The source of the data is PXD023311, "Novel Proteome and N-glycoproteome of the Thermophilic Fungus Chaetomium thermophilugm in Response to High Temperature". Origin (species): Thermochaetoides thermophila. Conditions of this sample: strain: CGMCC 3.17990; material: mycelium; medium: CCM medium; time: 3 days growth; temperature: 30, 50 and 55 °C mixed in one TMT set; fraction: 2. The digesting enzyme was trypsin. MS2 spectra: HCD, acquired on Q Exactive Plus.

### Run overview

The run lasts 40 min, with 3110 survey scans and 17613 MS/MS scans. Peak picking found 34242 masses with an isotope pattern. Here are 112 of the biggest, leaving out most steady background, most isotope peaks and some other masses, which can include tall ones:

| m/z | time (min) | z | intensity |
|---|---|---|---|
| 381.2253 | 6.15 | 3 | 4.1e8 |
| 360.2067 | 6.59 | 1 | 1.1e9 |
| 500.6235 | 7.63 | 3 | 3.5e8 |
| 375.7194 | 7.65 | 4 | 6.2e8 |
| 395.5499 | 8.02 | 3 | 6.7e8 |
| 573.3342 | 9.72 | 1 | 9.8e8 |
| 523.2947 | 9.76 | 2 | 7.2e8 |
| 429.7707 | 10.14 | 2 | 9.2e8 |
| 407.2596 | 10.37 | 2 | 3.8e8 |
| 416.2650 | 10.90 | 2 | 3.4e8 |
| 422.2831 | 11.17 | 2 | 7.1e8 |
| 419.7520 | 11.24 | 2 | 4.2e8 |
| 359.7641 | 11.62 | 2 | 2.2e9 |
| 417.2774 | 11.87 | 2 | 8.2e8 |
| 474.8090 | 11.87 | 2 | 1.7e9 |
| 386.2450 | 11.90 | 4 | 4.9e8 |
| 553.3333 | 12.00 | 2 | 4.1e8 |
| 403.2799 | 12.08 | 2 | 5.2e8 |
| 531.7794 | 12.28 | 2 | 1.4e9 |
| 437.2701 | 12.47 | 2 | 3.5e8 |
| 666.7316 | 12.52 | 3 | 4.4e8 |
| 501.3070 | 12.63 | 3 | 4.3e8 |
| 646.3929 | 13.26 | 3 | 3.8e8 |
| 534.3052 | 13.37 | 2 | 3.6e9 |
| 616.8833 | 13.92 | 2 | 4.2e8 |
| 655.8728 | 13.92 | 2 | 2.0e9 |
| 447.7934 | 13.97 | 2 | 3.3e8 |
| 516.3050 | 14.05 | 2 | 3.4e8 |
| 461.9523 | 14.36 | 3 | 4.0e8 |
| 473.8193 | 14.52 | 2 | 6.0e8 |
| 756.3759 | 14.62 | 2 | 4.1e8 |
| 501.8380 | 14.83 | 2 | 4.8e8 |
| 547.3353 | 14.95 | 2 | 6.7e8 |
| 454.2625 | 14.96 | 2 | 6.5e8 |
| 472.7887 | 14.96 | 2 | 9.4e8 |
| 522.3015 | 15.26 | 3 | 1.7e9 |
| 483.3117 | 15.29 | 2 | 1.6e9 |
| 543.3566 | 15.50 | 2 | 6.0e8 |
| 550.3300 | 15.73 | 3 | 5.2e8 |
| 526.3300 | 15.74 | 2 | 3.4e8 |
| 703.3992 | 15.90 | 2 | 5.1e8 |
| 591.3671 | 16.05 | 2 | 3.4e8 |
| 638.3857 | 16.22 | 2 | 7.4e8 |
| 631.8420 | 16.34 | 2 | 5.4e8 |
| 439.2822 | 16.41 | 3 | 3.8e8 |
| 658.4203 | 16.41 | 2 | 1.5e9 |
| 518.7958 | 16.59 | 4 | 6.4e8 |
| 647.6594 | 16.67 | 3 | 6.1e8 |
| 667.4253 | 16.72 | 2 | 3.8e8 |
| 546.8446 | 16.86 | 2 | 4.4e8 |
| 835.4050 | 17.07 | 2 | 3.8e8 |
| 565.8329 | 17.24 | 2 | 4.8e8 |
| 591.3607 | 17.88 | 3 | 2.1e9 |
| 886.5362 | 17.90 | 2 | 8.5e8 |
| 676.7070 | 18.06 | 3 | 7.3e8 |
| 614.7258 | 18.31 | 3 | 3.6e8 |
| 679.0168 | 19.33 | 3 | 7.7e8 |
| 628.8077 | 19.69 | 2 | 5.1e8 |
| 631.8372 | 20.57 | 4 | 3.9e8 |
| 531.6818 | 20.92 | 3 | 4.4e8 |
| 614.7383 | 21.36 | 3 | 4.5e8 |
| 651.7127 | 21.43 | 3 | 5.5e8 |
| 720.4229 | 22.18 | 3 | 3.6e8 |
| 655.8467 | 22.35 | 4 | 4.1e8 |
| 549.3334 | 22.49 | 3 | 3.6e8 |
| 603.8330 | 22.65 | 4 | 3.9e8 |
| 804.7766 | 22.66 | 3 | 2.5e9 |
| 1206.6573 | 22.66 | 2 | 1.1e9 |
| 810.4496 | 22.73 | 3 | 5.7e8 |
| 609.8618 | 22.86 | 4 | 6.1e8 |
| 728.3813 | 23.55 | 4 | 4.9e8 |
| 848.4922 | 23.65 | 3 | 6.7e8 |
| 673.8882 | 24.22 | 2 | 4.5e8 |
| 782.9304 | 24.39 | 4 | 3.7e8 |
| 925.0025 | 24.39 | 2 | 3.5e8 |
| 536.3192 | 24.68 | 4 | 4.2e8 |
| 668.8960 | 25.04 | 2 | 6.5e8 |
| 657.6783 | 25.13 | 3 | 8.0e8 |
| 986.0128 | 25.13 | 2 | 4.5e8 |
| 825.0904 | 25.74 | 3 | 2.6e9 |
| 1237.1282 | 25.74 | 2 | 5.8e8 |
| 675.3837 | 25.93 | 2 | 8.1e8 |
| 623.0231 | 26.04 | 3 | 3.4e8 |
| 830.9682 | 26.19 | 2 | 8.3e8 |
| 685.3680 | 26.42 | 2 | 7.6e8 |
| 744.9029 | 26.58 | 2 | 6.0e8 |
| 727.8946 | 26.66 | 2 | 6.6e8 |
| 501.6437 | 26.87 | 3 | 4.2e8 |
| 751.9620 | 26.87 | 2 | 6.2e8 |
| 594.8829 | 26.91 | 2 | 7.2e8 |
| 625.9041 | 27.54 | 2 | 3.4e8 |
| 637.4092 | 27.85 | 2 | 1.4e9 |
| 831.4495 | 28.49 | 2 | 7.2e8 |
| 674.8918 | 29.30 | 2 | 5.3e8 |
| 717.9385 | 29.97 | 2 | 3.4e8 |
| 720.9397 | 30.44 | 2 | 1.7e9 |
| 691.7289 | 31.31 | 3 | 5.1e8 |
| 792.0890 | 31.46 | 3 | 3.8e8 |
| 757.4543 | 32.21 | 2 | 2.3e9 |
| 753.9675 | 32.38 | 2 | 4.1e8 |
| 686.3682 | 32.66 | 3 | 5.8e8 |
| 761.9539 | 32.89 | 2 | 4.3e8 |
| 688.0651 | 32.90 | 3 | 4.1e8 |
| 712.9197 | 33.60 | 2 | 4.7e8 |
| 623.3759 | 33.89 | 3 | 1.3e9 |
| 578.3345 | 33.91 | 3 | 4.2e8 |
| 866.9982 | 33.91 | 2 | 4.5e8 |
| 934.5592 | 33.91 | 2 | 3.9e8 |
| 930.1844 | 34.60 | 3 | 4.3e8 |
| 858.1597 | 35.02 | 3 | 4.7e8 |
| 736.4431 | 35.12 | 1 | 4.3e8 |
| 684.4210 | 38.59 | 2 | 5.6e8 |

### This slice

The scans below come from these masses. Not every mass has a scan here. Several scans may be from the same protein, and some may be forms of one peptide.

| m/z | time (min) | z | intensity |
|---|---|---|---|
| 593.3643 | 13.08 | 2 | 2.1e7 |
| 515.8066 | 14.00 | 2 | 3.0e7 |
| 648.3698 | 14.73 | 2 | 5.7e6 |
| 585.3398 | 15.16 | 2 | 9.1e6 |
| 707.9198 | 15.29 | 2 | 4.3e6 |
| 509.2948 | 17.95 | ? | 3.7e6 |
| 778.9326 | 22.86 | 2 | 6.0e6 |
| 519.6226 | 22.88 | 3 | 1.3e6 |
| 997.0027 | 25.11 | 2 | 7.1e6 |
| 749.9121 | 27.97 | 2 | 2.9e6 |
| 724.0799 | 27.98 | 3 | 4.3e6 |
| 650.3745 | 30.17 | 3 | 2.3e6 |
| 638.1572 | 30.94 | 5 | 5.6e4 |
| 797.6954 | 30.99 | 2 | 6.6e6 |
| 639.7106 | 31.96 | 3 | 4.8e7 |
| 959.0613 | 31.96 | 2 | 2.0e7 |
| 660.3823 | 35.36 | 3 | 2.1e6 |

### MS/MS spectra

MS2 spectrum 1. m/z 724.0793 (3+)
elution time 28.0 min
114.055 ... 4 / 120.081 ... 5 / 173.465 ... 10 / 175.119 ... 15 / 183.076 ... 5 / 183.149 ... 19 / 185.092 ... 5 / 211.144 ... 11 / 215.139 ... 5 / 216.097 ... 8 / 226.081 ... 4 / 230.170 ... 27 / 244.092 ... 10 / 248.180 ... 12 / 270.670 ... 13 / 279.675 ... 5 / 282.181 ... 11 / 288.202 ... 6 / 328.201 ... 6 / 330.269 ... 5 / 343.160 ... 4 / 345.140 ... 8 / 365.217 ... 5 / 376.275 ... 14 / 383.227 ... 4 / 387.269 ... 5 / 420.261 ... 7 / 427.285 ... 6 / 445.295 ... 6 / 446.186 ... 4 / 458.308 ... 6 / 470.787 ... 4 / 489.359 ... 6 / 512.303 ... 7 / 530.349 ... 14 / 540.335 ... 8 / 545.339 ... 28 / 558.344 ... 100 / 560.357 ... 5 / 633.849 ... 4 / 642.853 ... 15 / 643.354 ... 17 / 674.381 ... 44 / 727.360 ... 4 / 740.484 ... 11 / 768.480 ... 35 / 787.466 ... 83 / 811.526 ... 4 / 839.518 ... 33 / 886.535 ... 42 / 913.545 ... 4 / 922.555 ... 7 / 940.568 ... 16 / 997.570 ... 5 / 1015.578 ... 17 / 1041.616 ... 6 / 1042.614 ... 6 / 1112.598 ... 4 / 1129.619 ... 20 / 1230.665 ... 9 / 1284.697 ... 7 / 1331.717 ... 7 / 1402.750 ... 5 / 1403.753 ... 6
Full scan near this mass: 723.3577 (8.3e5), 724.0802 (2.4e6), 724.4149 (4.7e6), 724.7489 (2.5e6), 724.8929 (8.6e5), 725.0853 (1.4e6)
Peak identities:
114.055  b1
175.119  y1
183.076  b2-H2O
183.149  PI-CO internal
211.144  PI internal
216.097  TN internal
226.081  NE-H2O internal
230.170  whole tag
244.092  NE internal
270.670  b3-H2O 2+
279.675  b3 2+
282.181  PIA internal
288.202  y2
328.201  b4 2+
343.160  NEV internal
345.140  TNE internal
383.227  PIAT internal
387.269  y3
420.261  b6 2+
427.285  SK[+229.1629]-H2O internal
445.295  SK[+229.1629] internal
446.186  TTNE internal
458.308  y4
470.787  b7 2+
512.303  b8-H2O 2+
530.349  a3
540.335  b3-H2O
545.339  y5
558.344  b3
633.849  b10-H2O 2+
642.853  b10 2+
643.354  b10 2+ 13C
674.381  y6
740.484  a5
768.480  b5
787.466  y7
811.526  a6
839.518  b6
886.535  y8
922.555  b7-H2O
940.568  b7
997.570  y9-H2O
1015.578  y9
1041.616  b8
1042.614  b8 13C
1112.598  y10-NH3
1129.619  y10
1230.665  y11
1284.697  b10
1331.717  y12
1402.750  y13
1403.753  y13 13C
Call: [+42.0106]-ASK[+229.1629]PIATTNEVIESAVIR [high]
From: Uncharacterized protein (CTHT_0035180, G0S6Q1, Chaetomium thermophilum)

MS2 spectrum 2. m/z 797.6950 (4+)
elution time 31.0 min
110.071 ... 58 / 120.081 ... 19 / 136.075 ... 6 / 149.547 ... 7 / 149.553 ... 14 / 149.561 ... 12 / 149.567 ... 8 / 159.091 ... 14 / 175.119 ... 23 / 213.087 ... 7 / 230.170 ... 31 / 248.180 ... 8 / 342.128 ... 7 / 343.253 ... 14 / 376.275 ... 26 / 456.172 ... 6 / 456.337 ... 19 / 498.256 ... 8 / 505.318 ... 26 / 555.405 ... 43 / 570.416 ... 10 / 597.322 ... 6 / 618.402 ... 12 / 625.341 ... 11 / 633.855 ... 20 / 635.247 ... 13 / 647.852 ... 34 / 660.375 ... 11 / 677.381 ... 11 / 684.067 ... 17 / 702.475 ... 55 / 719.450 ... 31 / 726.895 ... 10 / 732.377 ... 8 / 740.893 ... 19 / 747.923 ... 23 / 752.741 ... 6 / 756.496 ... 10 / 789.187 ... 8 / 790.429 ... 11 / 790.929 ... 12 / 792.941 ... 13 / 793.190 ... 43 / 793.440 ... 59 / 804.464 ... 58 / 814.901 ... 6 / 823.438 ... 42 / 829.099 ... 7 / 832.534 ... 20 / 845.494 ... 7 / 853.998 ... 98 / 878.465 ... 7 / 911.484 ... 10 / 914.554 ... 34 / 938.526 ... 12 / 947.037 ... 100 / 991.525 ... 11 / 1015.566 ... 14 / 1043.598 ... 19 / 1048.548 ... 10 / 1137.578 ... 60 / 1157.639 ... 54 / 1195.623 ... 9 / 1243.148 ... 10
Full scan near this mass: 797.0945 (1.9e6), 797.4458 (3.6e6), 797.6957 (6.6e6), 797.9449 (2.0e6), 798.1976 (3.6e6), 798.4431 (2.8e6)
Peak identities:
110.071  imm H
120.081  imm F
159.091  imm W
175.119  y1
213.087  PD internal
230.170  whole tag
342.128  PDE internal
343.253  b1
456.172  PDEN internal
456.337  b2
498.256  y3
555.405  b3
570.416  VLK[+229.1629] internal
597.322  y4
647.852  b9 2+
677.381  y14 3+
684.067  b13 3+
702.475  b4
732.377  b10-NH3 2+
740.893  b10 2+
747.923  y10 2+
756.496  WVLK[+229.1629] internal
790.429  b11 2+
790.929  b11 2+ 13C
792.941  precursor-H2O 4+
793.190  precursor-NH3 4+
793.440  precursor-NH3 4+ 13C
804.464  y11 2+
829.099  y18 3+
853.998  y12 2+
911.484  y7
914.554  b6
938.526  y13-NH3 2+
947.037  y13 2+
1015.566  y14 2+
1043.598  b7
1137.578  y9
1157.639  b8
1243.148  y18 2+
Call: [+229.1629]-LLVFPDENHWVLK[+229.1629]PENSLVWHR as its M+1 isotope [high]
From: Chromatin modification-related protein EAF6 (CTHT_0056650, G0SCB7, Chaetomium thermophilum)

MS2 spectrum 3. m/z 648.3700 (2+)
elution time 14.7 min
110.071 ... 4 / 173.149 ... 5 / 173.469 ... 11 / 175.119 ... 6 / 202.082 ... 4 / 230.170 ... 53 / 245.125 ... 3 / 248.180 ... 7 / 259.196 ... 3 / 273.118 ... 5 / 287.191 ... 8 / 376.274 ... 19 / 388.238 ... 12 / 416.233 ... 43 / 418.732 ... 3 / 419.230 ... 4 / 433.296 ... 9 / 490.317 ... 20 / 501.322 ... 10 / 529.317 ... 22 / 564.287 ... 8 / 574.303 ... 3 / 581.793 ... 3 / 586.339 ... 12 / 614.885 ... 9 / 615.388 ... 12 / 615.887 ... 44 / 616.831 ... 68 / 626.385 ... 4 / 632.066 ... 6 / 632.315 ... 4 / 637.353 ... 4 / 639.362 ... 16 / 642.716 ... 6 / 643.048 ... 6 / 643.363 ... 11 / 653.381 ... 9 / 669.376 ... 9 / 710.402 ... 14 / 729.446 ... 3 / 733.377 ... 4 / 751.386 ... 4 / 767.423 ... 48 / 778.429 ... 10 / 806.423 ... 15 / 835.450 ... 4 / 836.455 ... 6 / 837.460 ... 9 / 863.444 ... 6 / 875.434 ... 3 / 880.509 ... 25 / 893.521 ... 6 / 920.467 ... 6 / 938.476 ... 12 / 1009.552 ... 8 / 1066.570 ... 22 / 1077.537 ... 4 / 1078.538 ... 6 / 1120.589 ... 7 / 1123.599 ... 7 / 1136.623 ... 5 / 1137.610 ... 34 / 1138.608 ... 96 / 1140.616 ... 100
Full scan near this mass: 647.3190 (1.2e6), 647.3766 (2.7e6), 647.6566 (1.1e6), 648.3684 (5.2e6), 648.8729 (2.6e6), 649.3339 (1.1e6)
Peak identities:
230.170  whole tag
259.196  a1
287.191  b1
376.274  y1
388.238  a2
416.233  b2
433.296  y2
490.317  y3
501.322  a3
529.317  b3
586.339  b4
639.362  precursor-H2O 2+
643.363  b5
653.381  y4
710.402  y5
767.423  y6
778.429  a6
806.423  b6
835.450  a7
863.444  b7
880.509  y7
920.467  b8
1009.552  y8
Call: [+229.1629]-GEIGGYGGK[+229.1629] [high]
From: Histone-binding protein RBBP4-like N-terminal domain-containing protein (CTHT_0028490, G0S7Q9, Chaetomium thermophilum)

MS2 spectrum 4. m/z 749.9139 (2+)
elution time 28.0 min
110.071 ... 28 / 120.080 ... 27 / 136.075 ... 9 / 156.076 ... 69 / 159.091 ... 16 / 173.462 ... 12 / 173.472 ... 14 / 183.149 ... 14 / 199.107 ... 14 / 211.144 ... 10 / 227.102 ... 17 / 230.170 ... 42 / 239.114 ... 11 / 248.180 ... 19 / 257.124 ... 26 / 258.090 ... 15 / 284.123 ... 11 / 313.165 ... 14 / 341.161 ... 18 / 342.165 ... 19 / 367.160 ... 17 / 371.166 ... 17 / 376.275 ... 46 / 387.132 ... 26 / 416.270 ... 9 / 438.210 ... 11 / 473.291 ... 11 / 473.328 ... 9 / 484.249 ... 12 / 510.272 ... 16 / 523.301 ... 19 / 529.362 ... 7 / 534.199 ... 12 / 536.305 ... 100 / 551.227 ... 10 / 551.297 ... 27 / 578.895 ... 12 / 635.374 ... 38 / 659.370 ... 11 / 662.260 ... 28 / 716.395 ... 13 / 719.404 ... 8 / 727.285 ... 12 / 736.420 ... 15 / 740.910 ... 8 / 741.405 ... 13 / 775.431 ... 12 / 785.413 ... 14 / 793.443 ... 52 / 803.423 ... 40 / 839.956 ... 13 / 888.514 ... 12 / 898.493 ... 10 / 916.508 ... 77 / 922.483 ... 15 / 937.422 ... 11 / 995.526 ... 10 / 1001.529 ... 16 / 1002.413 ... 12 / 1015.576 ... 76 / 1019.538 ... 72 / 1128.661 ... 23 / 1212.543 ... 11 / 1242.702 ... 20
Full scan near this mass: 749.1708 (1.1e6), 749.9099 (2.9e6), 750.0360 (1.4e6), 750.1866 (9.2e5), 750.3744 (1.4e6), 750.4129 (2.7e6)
Peak identities:
110.071  imm H
156.076  y1
159.091  imm W
230.170  whole tag
239.114  y2-H2O
257.124  y2
371.166  y3
416.270  b2
473.291  b3
484.249  y4
659.370  b4
716.395  b5
740.910  precursor-H2O 2+
741.405  precursor-NH3 2+
775.431  a6
785.413  b6-H2O
803.423  b6
888.514  a7
898.493  b7-H2O
916.508  b7
1015.576  b8
1128.661  b9
1242.702  b10
Call: [+229.1629]-SVGWGSLVINTH [high]
From: FAD-binding PCMH-type domain-containing protein (CTHT_0069200, G0SH96, Chaetomium thermophilum)

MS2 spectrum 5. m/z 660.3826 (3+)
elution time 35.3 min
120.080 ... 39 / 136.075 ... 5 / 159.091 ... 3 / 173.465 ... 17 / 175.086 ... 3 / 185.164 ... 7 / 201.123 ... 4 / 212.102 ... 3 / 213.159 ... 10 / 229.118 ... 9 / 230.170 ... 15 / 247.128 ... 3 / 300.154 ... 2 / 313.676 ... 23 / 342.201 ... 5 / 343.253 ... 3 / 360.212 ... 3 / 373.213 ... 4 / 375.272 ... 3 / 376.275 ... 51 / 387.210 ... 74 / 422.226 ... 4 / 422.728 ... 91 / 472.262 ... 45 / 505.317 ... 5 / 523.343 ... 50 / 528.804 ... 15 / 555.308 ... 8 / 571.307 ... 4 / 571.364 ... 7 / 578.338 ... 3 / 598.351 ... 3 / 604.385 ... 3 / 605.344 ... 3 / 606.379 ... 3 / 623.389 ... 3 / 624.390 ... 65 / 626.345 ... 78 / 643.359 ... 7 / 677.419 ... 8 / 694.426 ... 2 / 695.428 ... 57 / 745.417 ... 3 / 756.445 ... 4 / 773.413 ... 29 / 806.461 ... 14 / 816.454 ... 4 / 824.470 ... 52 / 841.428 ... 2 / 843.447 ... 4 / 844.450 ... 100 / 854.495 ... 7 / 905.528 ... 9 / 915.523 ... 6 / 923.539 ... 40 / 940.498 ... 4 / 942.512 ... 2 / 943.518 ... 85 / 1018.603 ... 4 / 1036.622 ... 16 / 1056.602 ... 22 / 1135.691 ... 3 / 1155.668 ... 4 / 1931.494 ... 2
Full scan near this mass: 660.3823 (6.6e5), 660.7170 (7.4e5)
Peak identities:
120.080  imm F
185.164  VI-CO internal
201.123  VE-CO internal
212.102  GGP internal
213.159  VI internal
229.118  VE internal
230.170  whole tag
300.154  VEA internal
342.201  IVE internal
376.275  y1
523.343  y2
555.308  b5
598.351  a6
606.379  y3-H2O
624.390  y3
626.345  b6
677.419  y4-H2O
695.428  y4
745.417  a7
773.413  b7
806.461  y5-H2O
816.454  a8
824.470  y5
844.450  b8
905.528  y6-H2O
915.523  a9
923.539  y6
943.518  b9
1018.603  y7-H2O
1036.622  y7
1056.602  b10
1135.691  y8
1155.668  b11
Call: [+229.1629]-GGGPGAFAVIVEATFK[+229.1629] [high]
From: FAD-binding PCMH-type domain-containing protein (CTHT_0069200, G0SH96, Chaetomium thermophilum)

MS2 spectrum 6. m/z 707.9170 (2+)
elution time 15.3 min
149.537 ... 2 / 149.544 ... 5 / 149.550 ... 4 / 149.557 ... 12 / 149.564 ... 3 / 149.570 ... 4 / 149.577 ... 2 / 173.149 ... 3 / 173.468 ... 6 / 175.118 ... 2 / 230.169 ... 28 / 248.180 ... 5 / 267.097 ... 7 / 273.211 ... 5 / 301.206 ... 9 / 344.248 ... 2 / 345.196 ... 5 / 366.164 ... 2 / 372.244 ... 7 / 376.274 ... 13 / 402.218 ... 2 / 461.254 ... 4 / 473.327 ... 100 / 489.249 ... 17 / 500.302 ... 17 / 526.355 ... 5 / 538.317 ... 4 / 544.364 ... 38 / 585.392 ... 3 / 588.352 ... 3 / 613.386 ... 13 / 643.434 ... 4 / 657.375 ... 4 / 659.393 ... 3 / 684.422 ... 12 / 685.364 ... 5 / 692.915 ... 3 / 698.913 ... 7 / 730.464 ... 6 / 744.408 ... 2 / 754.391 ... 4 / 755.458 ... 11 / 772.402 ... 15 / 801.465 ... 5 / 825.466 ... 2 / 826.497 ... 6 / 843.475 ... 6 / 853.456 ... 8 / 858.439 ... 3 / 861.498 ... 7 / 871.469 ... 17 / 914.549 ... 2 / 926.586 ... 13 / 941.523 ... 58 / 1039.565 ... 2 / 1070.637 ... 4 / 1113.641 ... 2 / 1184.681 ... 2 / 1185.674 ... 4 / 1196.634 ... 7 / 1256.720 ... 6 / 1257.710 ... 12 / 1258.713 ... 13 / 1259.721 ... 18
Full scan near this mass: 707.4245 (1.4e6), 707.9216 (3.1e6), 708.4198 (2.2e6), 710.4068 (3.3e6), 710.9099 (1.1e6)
Peak identities:
230.169  whole tag
345.196  b1
376.274  y1
402.218  b2
461.254  a3
489.249  b3
526.355  y3-H2O
544.364  y3
643.434  y4
657.375  a5
685.364  b5
698.913  precursor-H2O 2+
730.464  y5
744.408  a6
754.391  b6-H2O
772.402  b6
843.475  a7
853.456  b7-H2O
871.469  b7
926.586  y7
1039.565  b9
1070.637  y9
Call: [+229.1629]-DGSPVSVPAK[+229.1629] [high]
From: Clustered mitochondria protein homolog (CLU1, G0S6Y4, Chaetomium thermophilum)

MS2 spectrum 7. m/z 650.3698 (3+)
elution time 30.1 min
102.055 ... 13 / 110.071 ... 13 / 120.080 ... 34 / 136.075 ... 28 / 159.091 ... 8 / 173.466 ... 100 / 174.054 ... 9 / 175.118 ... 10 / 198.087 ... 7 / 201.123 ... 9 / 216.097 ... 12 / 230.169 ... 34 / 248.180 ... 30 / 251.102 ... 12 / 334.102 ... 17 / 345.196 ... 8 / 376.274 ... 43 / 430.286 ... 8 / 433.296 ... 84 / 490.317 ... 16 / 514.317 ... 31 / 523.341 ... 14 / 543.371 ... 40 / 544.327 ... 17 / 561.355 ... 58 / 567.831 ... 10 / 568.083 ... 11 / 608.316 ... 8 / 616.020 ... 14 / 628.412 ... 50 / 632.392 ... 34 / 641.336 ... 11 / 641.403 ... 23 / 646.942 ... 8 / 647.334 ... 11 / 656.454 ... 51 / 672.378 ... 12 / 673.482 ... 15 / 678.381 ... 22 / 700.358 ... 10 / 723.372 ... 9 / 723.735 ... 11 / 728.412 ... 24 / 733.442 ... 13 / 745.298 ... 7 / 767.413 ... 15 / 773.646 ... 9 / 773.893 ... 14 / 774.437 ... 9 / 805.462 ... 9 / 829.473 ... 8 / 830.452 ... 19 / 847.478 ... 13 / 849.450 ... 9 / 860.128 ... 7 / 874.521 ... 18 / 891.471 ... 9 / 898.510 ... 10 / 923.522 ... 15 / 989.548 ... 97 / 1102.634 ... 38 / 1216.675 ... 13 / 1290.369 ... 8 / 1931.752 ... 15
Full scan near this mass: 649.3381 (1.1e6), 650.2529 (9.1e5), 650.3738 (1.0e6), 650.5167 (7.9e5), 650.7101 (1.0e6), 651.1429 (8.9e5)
Peak identities:
159.091  imm W
198.087  NT-H2O internal
216.097  NT internal
230.169  whole tag
334.102  W[+31.9898]D internal
376.274  y1
430.286  b2
433.296  y2
543.371  b3
544.327  y3-NH3
561.355  y3
632.392  y4
647.334  y9 2+
656.454  b4
733.442  y5
829.473  y6-H2O
830.452  y6-NH3
847.478  y6
874.521  b5
989.548  b6
1102.634  b7
1216.675  b8
Call: [+229.1629]-TVLLW[+31.9898]DLNTAQGK[+229.1629] [fairly high]
From: Histone-binding protein RBBP4-like N-terminal domain-containing protein (CTHT_0028490, G0S7Q9, Chaetomium thermophilum)

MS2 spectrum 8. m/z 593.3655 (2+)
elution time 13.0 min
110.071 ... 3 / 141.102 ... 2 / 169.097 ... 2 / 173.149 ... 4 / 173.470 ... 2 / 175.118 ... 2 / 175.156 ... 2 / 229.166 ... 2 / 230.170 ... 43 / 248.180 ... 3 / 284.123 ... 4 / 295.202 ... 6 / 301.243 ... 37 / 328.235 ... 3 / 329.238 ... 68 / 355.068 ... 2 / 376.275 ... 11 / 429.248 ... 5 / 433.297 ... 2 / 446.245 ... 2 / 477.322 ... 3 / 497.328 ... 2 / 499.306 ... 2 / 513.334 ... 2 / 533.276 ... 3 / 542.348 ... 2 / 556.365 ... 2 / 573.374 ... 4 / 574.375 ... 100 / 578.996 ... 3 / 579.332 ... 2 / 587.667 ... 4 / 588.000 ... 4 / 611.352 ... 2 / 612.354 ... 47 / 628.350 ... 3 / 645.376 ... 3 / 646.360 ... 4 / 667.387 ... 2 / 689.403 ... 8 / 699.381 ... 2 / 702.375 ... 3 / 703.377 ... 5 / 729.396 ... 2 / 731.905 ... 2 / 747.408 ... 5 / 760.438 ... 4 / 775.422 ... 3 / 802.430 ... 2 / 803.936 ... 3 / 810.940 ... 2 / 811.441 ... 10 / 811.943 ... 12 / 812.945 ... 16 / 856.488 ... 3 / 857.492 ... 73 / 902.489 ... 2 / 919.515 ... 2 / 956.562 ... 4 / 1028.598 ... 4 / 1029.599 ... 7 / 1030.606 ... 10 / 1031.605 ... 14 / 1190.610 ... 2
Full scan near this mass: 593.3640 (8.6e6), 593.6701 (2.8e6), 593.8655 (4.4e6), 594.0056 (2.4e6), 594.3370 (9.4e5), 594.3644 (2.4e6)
Peak identities:
141.102  PA-CO internal
169.097  PA internal
230.170  whole tag
284.123  PAD internal
301.243  a1
329.238  b1
376.275  y1
429.248  y6 2+
477.322  y2
497.328  b3
556.365  y3-H2O
574.375  y3
612.354  b4
689.403  y4
760.438  y5
857.492  y6
Call: [+229.1629]-VPADPTK[+229.1629] [high]
From: Chromatin modification-related protein EAF6 (CTHT_0056650, G0SCB7, Chaetomium thermophilum)

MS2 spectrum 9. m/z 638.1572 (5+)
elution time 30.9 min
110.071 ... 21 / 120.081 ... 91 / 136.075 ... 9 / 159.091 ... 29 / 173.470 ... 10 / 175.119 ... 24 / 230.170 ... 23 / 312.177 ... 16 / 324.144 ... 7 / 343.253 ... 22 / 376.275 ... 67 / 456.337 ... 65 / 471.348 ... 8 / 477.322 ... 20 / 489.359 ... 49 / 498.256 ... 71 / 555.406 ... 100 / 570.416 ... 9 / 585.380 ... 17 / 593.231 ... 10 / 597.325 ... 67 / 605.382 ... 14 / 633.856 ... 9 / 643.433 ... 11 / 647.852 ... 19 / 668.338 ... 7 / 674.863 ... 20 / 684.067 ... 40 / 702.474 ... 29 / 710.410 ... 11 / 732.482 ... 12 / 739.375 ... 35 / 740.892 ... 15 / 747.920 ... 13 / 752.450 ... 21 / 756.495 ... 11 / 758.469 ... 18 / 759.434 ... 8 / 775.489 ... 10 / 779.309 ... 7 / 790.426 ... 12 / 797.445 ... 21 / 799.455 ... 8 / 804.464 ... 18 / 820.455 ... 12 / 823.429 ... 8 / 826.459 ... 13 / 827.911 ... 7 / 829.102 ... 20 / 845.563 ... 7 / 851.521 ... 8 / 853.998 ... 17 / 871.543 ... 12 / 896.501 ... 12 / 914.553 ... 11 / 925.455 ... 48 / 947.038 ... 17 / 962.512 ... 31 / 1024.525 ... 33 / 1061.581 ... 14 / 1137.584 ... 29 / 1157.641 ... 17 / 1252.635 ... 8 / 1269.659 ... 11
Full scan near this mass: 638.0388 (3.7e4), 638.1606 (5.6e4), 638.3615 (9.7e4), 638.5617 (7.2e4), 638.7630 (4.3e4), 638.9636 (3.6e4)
Peak identities:
110.071  imm H
120.081  imm F
159.091  imm W
175.119  y1
230.170  whole tag
312.177  y2
324.144  HW internal
343.253  b1
456.337  b2
471.348  LK[+229.1629] internal
498.256  y3
555.406  b3
570.416  VLK[+229.1629] internal
593.231  PDENH internal
597.325  y4
647.852  b9 2+
684.067  b13 3+
702.474  b4
710.410  y5
740.892  b10 2+
747.920  y10 2+
756.495  WVLK[+229.1629] internal
759.434  b15 3+
779.309  PDENHW internal
790.426  b11 2+
797.445  y6
804.464  y11 2+
826.459  b17 3+
829.102  y18 3+
853.998  y12 2+
914.553  b6
947.038  y13 2+
1137.584  y9
1157.641  b8
Call: [+229.1629]-LLVFPDENHWVLK[+229.1629]PENSLVWHR [high]
From: Chromatin modification-related protein EAF6 (CTHT_0056650, G0SCB7, Chaetomium thermophilum)

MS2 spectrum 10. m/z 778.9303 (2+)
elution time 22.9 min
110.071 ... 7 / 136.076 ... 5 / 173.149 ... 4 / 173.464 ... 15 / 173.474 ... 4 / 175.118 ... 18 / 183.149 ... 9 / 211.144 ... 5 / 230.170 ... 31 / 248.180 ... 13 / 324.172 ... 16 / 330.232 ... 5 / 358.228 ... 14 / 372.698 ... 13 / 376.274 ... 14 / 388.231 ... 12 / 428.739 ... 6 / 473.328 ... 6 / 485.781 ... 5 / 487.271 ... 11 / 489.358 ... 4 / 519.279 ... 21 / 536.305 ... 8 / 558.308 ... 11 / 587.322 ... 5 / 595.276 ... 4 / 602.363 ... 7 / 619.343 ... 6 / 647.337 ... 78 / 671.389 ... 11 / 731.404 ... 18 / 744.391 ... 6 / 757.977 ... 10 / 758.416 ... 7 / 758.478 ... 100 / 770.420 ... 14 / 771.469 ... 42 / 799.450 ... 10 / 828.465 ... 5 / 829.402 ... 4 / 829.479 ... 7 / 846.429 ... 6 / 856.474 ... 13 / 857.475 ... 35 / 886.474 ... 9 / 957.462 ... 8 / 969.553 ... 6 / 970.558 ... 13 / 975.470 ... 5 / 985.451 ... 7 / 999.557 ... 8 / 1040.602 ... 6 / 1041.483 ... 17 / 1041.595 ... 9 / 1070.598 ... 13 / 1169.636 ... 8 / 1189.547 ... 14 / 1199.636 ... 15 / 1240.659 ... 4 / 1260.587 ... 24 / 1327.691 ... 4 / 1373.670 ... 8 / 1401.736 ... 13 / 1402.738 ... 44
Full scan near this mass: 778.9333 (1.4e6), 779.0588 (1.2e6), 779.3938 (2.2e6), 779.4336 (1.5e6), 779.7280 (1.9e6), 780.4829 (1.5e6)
Peak identities:
175.118  y1
230.170  whole tag
330.232  a1
358.228  b1
388.231  y4
487.271  b2
558.308  b3
671.389  b4
758.416  y8
770.420  precursor-NH3 2+
799.450  b5
856.474  b6
886.474  y9
969.553  b7
999.557  y10
1040.602  b8
1070.598  y11
1169.636  b9
1199.636  y12
1240.659  b10
Call: [+229.1629]-QEALQGLAEAAAR [high]
From: Uncharacterized protein (CTHT_0035180, G0S6Q1, Chaetomium thermophilum)

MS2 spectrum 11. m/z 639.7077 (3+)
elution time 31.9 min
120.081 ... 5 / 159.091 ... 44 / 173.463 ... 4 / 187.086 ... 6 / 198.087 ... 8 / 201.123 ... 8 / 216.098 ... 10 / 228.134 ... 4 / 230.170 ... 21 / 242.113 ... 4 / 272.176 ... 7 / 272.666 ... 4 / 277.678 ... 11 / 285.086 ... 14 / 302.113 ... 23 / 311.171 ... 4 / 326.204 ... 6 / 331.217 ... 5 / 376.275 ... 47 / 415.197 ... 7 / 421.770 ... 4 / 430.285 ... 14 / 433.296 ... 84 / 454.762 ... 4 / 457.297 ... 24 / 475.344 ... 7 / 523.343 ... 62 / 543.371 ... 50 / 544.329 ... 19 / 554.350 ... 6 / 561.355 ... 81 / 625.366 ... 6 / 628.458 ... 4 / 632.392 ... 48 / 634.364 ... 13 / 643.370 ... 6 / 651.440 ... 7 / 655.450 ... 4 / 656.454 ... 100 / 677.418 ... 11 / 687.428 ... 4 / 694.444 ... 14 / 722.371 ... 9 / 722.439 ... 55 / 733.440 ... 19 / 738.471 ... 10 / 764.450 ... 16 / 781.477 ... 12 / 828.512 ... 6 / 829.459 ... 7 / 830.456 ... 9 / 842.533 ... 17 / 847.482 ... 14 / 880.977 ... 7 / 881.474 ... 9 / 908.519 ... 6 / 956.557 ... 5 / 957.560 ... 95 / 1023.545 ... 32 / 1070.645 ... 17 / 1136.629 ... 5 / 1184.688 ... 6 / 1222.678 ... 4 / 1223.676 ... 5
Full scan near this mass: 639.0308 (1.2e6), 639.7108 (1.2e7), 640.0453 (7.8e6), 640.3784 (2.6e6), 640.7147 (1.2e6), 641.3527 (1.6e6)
Against scan 7, this peptide measures about 31.99 Da lighter. Shared peaks include that scan's b3, b4, y1, y2, y3, y4, y5 and y6. Moved by the same mass: scan 7's b5 to 842.533, b6 to 957.560, b7 to 1070.645, b8 to 1184.688.
Peak identities:
159.091  imm W
198.087  NT-H2O internal
216.098  NT internal
228.134  LN internal
230.170  whole tag
272.666  y3-NH3 2+
302.113  WD internal
331.217  b1
376.275  y1
415.197  LWD internal
430.285  b2
433.296  y2
543.371  b3
544.329  y3-NH3
561.355  y3
628.458  a4
632.392  y4
656.454  b4
733.440  y5
830.456  y6-NH3
842.533  b5
847.482  y6
957.560  b6
1070.645  b7
1184.688  b8
Call: [+229.1629]-TVLLWDLNTAQGK[+229.1629] [high]
From: Histone-binding protein RBBP4-like N-terminal domain-containing protein (CTHT_0028490, G0S7Q9, Chaetomium thermophilum)

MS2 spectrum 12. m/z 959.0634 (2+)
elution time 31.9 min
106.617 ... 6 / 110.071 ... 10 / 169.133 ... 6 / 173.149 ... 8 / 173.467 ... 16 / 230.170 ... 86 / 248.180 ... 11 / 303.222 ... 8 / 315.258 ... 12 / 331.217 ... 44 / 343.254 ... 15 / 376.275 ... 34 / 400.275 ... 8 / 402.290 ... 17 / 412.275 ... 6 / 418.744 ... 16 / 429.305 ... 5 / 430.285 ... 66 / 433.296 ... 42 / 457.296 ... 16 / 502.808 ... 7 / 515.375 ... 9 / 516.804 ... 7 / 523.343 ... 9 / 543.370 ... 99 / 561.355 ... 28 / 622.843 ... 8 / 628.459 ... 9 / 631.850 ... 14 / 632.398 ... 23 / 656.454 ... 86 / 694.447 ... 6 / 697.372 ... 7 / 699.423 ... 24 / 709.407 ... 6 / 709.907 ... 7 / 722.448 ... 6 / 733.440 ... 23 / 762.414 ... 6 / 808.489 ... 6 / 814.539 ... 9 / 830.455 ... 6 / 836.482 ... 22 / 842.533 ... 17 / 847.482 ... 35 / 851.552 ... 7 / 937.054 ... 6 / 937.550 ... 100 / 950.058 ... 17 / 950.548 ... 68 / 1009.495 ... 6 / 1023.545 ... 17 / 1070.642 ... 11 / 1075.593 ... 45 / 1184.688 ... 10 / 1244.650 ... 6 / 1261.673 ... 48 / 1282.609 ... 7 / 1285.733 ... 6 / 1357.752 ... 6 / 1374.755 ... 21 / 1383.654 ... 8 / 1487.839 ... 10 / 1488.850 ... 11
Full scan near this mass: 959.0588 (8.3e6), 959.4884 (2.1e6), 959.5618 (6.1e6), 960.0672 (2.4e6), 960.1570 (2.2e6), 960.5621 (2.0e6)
Same neutral mass as scan 11, at another charge and at about the same time. Recurring here: that scan's b7, b8, y1, y2, y3, y4, y5 and y6.
Peak identities:
230.170  whole tag
303.222  a1
331.217  b1
376.275  y1
402.290  a2
412.275  b2-H2O
430.285  b2
433.296  y2
515.375  a3
543.370  b3
561.355  y3
628.459  a4
632.398  y4
656.454  b4
733.440  y5
814.539  a5
830.455  y6-NH3
842.533  b5
847.482  y6
950.058  precursor-H2O 2+
950.548  precursor-NH3 2+
1070.642  b7
1075.593  y8
1184.688  b8
1244.650  y9-NH3
1261.673  y9
1285.733  b9
1374.755  y10
1487.839  y11
1488.850  y11 13C
Call: [+229.1629]-TVLLWDLNTAQGK[+229.1629] [high]
From: Histone-binding protein RBBP4-like N-terminal domain-containing protein (CTHT_0028490, G0S7Q9, Chaetomium thermophilum)

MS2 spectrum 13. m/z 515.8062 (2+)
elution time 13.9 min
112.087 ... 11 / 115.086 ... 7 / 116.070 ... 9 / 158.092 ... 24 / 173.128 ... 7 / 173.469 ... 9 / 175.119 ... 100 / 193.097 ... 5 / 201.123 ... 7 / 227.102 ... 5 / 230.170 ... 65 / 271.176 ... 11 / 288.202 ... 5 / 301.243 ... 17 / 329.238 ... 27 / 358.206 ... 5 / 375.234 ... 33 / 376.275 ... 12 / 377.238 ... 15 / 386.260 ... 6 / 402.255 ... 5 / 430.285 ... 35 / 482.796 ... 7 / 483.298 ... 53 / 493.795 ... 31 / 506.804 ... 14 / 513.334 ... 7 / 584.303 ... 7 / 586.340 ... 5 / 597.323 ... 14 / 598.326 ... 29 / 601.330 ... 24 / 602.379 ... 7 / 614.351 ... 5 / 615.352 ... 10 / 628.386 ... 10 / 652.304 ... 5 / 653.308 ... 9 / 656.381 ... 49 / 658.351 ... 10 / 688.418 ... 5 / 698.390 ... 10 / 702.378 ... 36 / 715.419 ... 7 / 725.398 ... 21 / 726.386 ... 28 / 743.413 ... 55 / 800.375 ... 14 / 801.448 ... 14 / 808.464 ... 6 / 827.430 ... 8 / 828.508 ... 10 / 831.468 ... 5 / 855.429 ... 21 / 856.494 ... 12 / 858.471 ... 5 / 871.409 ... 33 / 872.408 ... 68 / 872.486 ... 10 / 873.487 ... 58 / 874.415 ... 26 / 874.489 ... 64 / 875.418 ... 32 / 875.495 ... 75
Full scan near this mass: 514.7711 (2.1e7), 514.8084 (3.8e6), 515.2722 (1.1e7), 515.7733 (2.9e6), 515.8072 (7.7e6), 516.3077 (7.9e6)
Peak identities:
112.087  imm R-NH3
158.092  y1-NH3
175.119  y1
230.170  whole tag
271.176  y2-NH3
288.202  y2
301.243  a1
329.238  b1
358.206  y3-NH3
375.234  y3
430.285  b2
506.804  precursor-H2O 2+
584.303  y5-NH3
601.330  y5
628.386  a4
656.381  b4
702.378  y6
715.419  a5
725.398  b5-H2O
743.413  b5
856.494  b6
Call: [+229.1629]-VTPESLR [medium]
From: Clustered mitochondria protein homolog (CLU1, G0S6Y4, Chaetomium thermophilum), if the peptide is right

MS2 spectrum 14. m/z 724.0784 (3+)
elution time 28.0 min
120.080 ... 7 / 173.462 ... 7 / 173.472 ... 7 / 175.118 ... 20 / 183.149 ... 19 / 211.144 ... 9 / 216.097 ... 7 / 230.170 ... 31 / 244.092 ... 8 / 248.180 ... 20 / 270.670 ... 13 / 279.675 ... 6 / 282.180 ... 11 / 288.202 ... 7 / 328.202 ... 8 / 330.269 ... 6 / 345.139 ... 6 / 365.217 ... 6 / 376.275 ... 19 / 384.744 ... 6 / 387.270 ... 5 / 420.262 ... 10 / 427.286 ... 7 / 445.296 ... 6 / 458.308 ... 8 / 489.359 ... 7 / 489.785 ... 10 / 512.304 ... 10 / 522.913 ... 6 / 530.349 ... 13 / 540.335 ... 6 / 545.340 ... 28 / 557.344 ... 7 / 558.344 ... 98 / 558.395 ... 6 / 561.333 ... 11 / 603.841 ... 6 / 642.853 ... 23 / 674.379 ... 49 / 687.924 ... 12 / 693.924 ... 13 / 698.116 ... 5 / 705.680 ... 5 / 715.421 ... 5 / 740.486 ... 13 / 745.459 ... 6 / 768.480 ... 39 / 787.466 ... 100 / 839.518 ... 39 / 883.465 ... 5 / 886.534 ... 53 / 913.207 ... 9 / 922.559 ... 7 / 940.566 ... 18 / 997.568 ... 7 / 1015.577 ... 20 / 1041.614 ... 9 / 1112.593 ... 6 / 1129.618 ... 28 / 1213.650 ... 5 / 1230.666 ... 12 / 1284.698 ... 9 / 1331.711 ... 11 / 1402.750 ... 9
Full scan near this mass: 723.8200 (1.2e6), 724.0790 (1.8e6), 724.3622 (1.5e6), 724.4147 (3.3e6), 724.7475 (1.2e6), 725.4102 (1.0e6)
Same precursor as scan 1 and at about the same time. Recurring here: scan 1's y6, y7, y8, y9, y10, y11, y12 and y13.
Peak identities:
175.118  y1
183.149  PI-CO internal
211.144  PI internal
216.097  TN internal
230.170  whole tag
244.092  NE internal
270.670  b3-H2O 2+
279.675  b3 2+
282.180  PIA internal
288.202  y2
328.202  b4 2+
345.139  TNE internal
384.744  b5 2+
387.270  y3
420.262  b6 2+
427.286  SK[+229.1629]-H2O internal
445.296  SK[+229.1629] internal
458.308  y4
512.304  b8-H2O 2+
530.349  a3
540.335  b3-H2O
545.340  y5
558.344  b3
642.853  b10 2+
674.379  y6
740.486  a5
768.480  b5
787.466  y7
839.518  b6
886.534  y8
922.559  b7-H2O
940.566  b7
997.568  y9-H2O
1015.577  y9
1041.614  b8
1112.593  y10-NH3
1129.618  y10
1213.650  y11-NH3
1230.666  y11
1284.698  b10
1331.711  y12
1402.750  y13
Call: [+42.0106]-ASK[+229.1629]PIATTNEVIESAVIR [high]
From: Uncharacterized protein (CTHT_0035180, G0S6Q1, Chaetomium thermophilum)

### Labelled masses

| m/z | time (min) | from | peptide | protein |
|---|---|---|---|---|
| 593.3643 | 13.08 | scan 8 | [+229.1629]-VPADPTK[+229.1629] | Chromatin modification-related protein EAF6 (G0SCB7) |
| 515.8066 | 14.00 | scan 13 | [+229.1629]-VTPESLR (uncertain) | CLU1, if the peptide is right |
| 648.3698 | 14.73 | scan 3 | [+229.1629]-GEIGGYGGK[+229.1629] | Histone-binding protein RBBP4-like N-terminal domain-containing protein (G0S7Q9) |
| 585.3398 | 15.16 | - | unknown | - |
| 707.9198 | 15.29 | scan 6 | [+229.1629]-DGSPVSVPAK[+229.1629] | CLU1 |
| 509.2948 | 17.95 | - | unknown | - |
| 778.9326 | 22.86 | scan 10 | [+229.1629]-QEALQGLAEAAAR | Uncharacterized protein (G0S6Q1) |
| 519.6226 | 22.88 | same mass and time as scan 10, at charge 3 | [+229.1629]-QEALQGLAEAAAR | Uncharacterized protein (G0S6Q1) |
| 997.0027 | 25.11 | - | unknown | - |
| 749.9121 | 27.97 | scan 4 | [+229.1629]-SVGWGSLVINTH | FAD-binding PCMH-type domain-containing protein (G0SH96) |
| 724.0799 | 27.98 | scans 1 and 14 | [+42.0106]-ASK[+229.1629]PIATTNEVIESAVIR | Uncharacterized protein (G0S6Q1) |
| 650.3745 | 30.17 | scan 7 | [+229.1629]-TVLLW[+31.9898]DLNTAQGK[+229.1629] | Histone-binding protein RBBP4-like N-terminal domain-containing protein (G0S7Q9) |
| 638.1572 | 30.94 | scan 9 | [+229.1629]-LLVFPDENHWVLK[+229.1629]PENSLVWHR | Chromatin modification-related protein EAF6 (G0SCB7) |
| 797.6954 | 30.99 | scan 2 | [+229.1629]-LLVFPDENHWVLK[+229.1629]PENSLVWHR as its M+1 isotope | Chromatin modification-related protein EAF6 (G0SCB7) |
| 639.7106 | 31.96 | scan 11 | [+229.1629]-TVLLWDLNTAQGK[+229.1629] | Histone-binding protein RBBP4-like N-terminal domain-containing protein (G0S7Q9) |
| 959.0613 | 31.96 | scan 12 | [+229.1629]-TVLLWDLNTAQGK[+229.1629] | Histone-binding protein RBBP4-like N-terminal domain-containing protein (G0S7Q9) |
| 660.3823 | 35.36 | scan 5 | [+229.1629]-GGGPGAFAVIVEATFK[+229.1629] | FAD-binding PCMH-type domain-containing protein (G0SH96) |

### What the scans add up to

- Scans 1, 10 and 14: 2 peptides of Uncharacterized protein (CTHT_0035180, G0S6Q1, Chaetomium thermophilum). These scans cover residues 2-19 and 96-108 of its 116 residues.
- Scans 2, 8 and 9: 2 peptides of Chromatin modification-related protein EAF6 (CTHT_0056650, G0SCB7, Chaetomium thermophilum). These scans cover residues 556-562 and 861-882 of its 908 residues.
- Scans 3, 7, 11 and 12: 2 peptides of Histone-binding protein RBBP4-like N-terminal domain-containing protein (CTHT_0028490, G0S7Q9, Chaetomium thermophilum). These scans cover residues 113-121 and 216-228 of its 439 residues.
- Scans 4 and 5: 2 peptides of FAD-binding PCMH-type domain-containing protein (CTHT_0069200, G0SH96, Chaetomium thermophilum). These scans cover residues 186-197 and 306-321 of its 603 residues.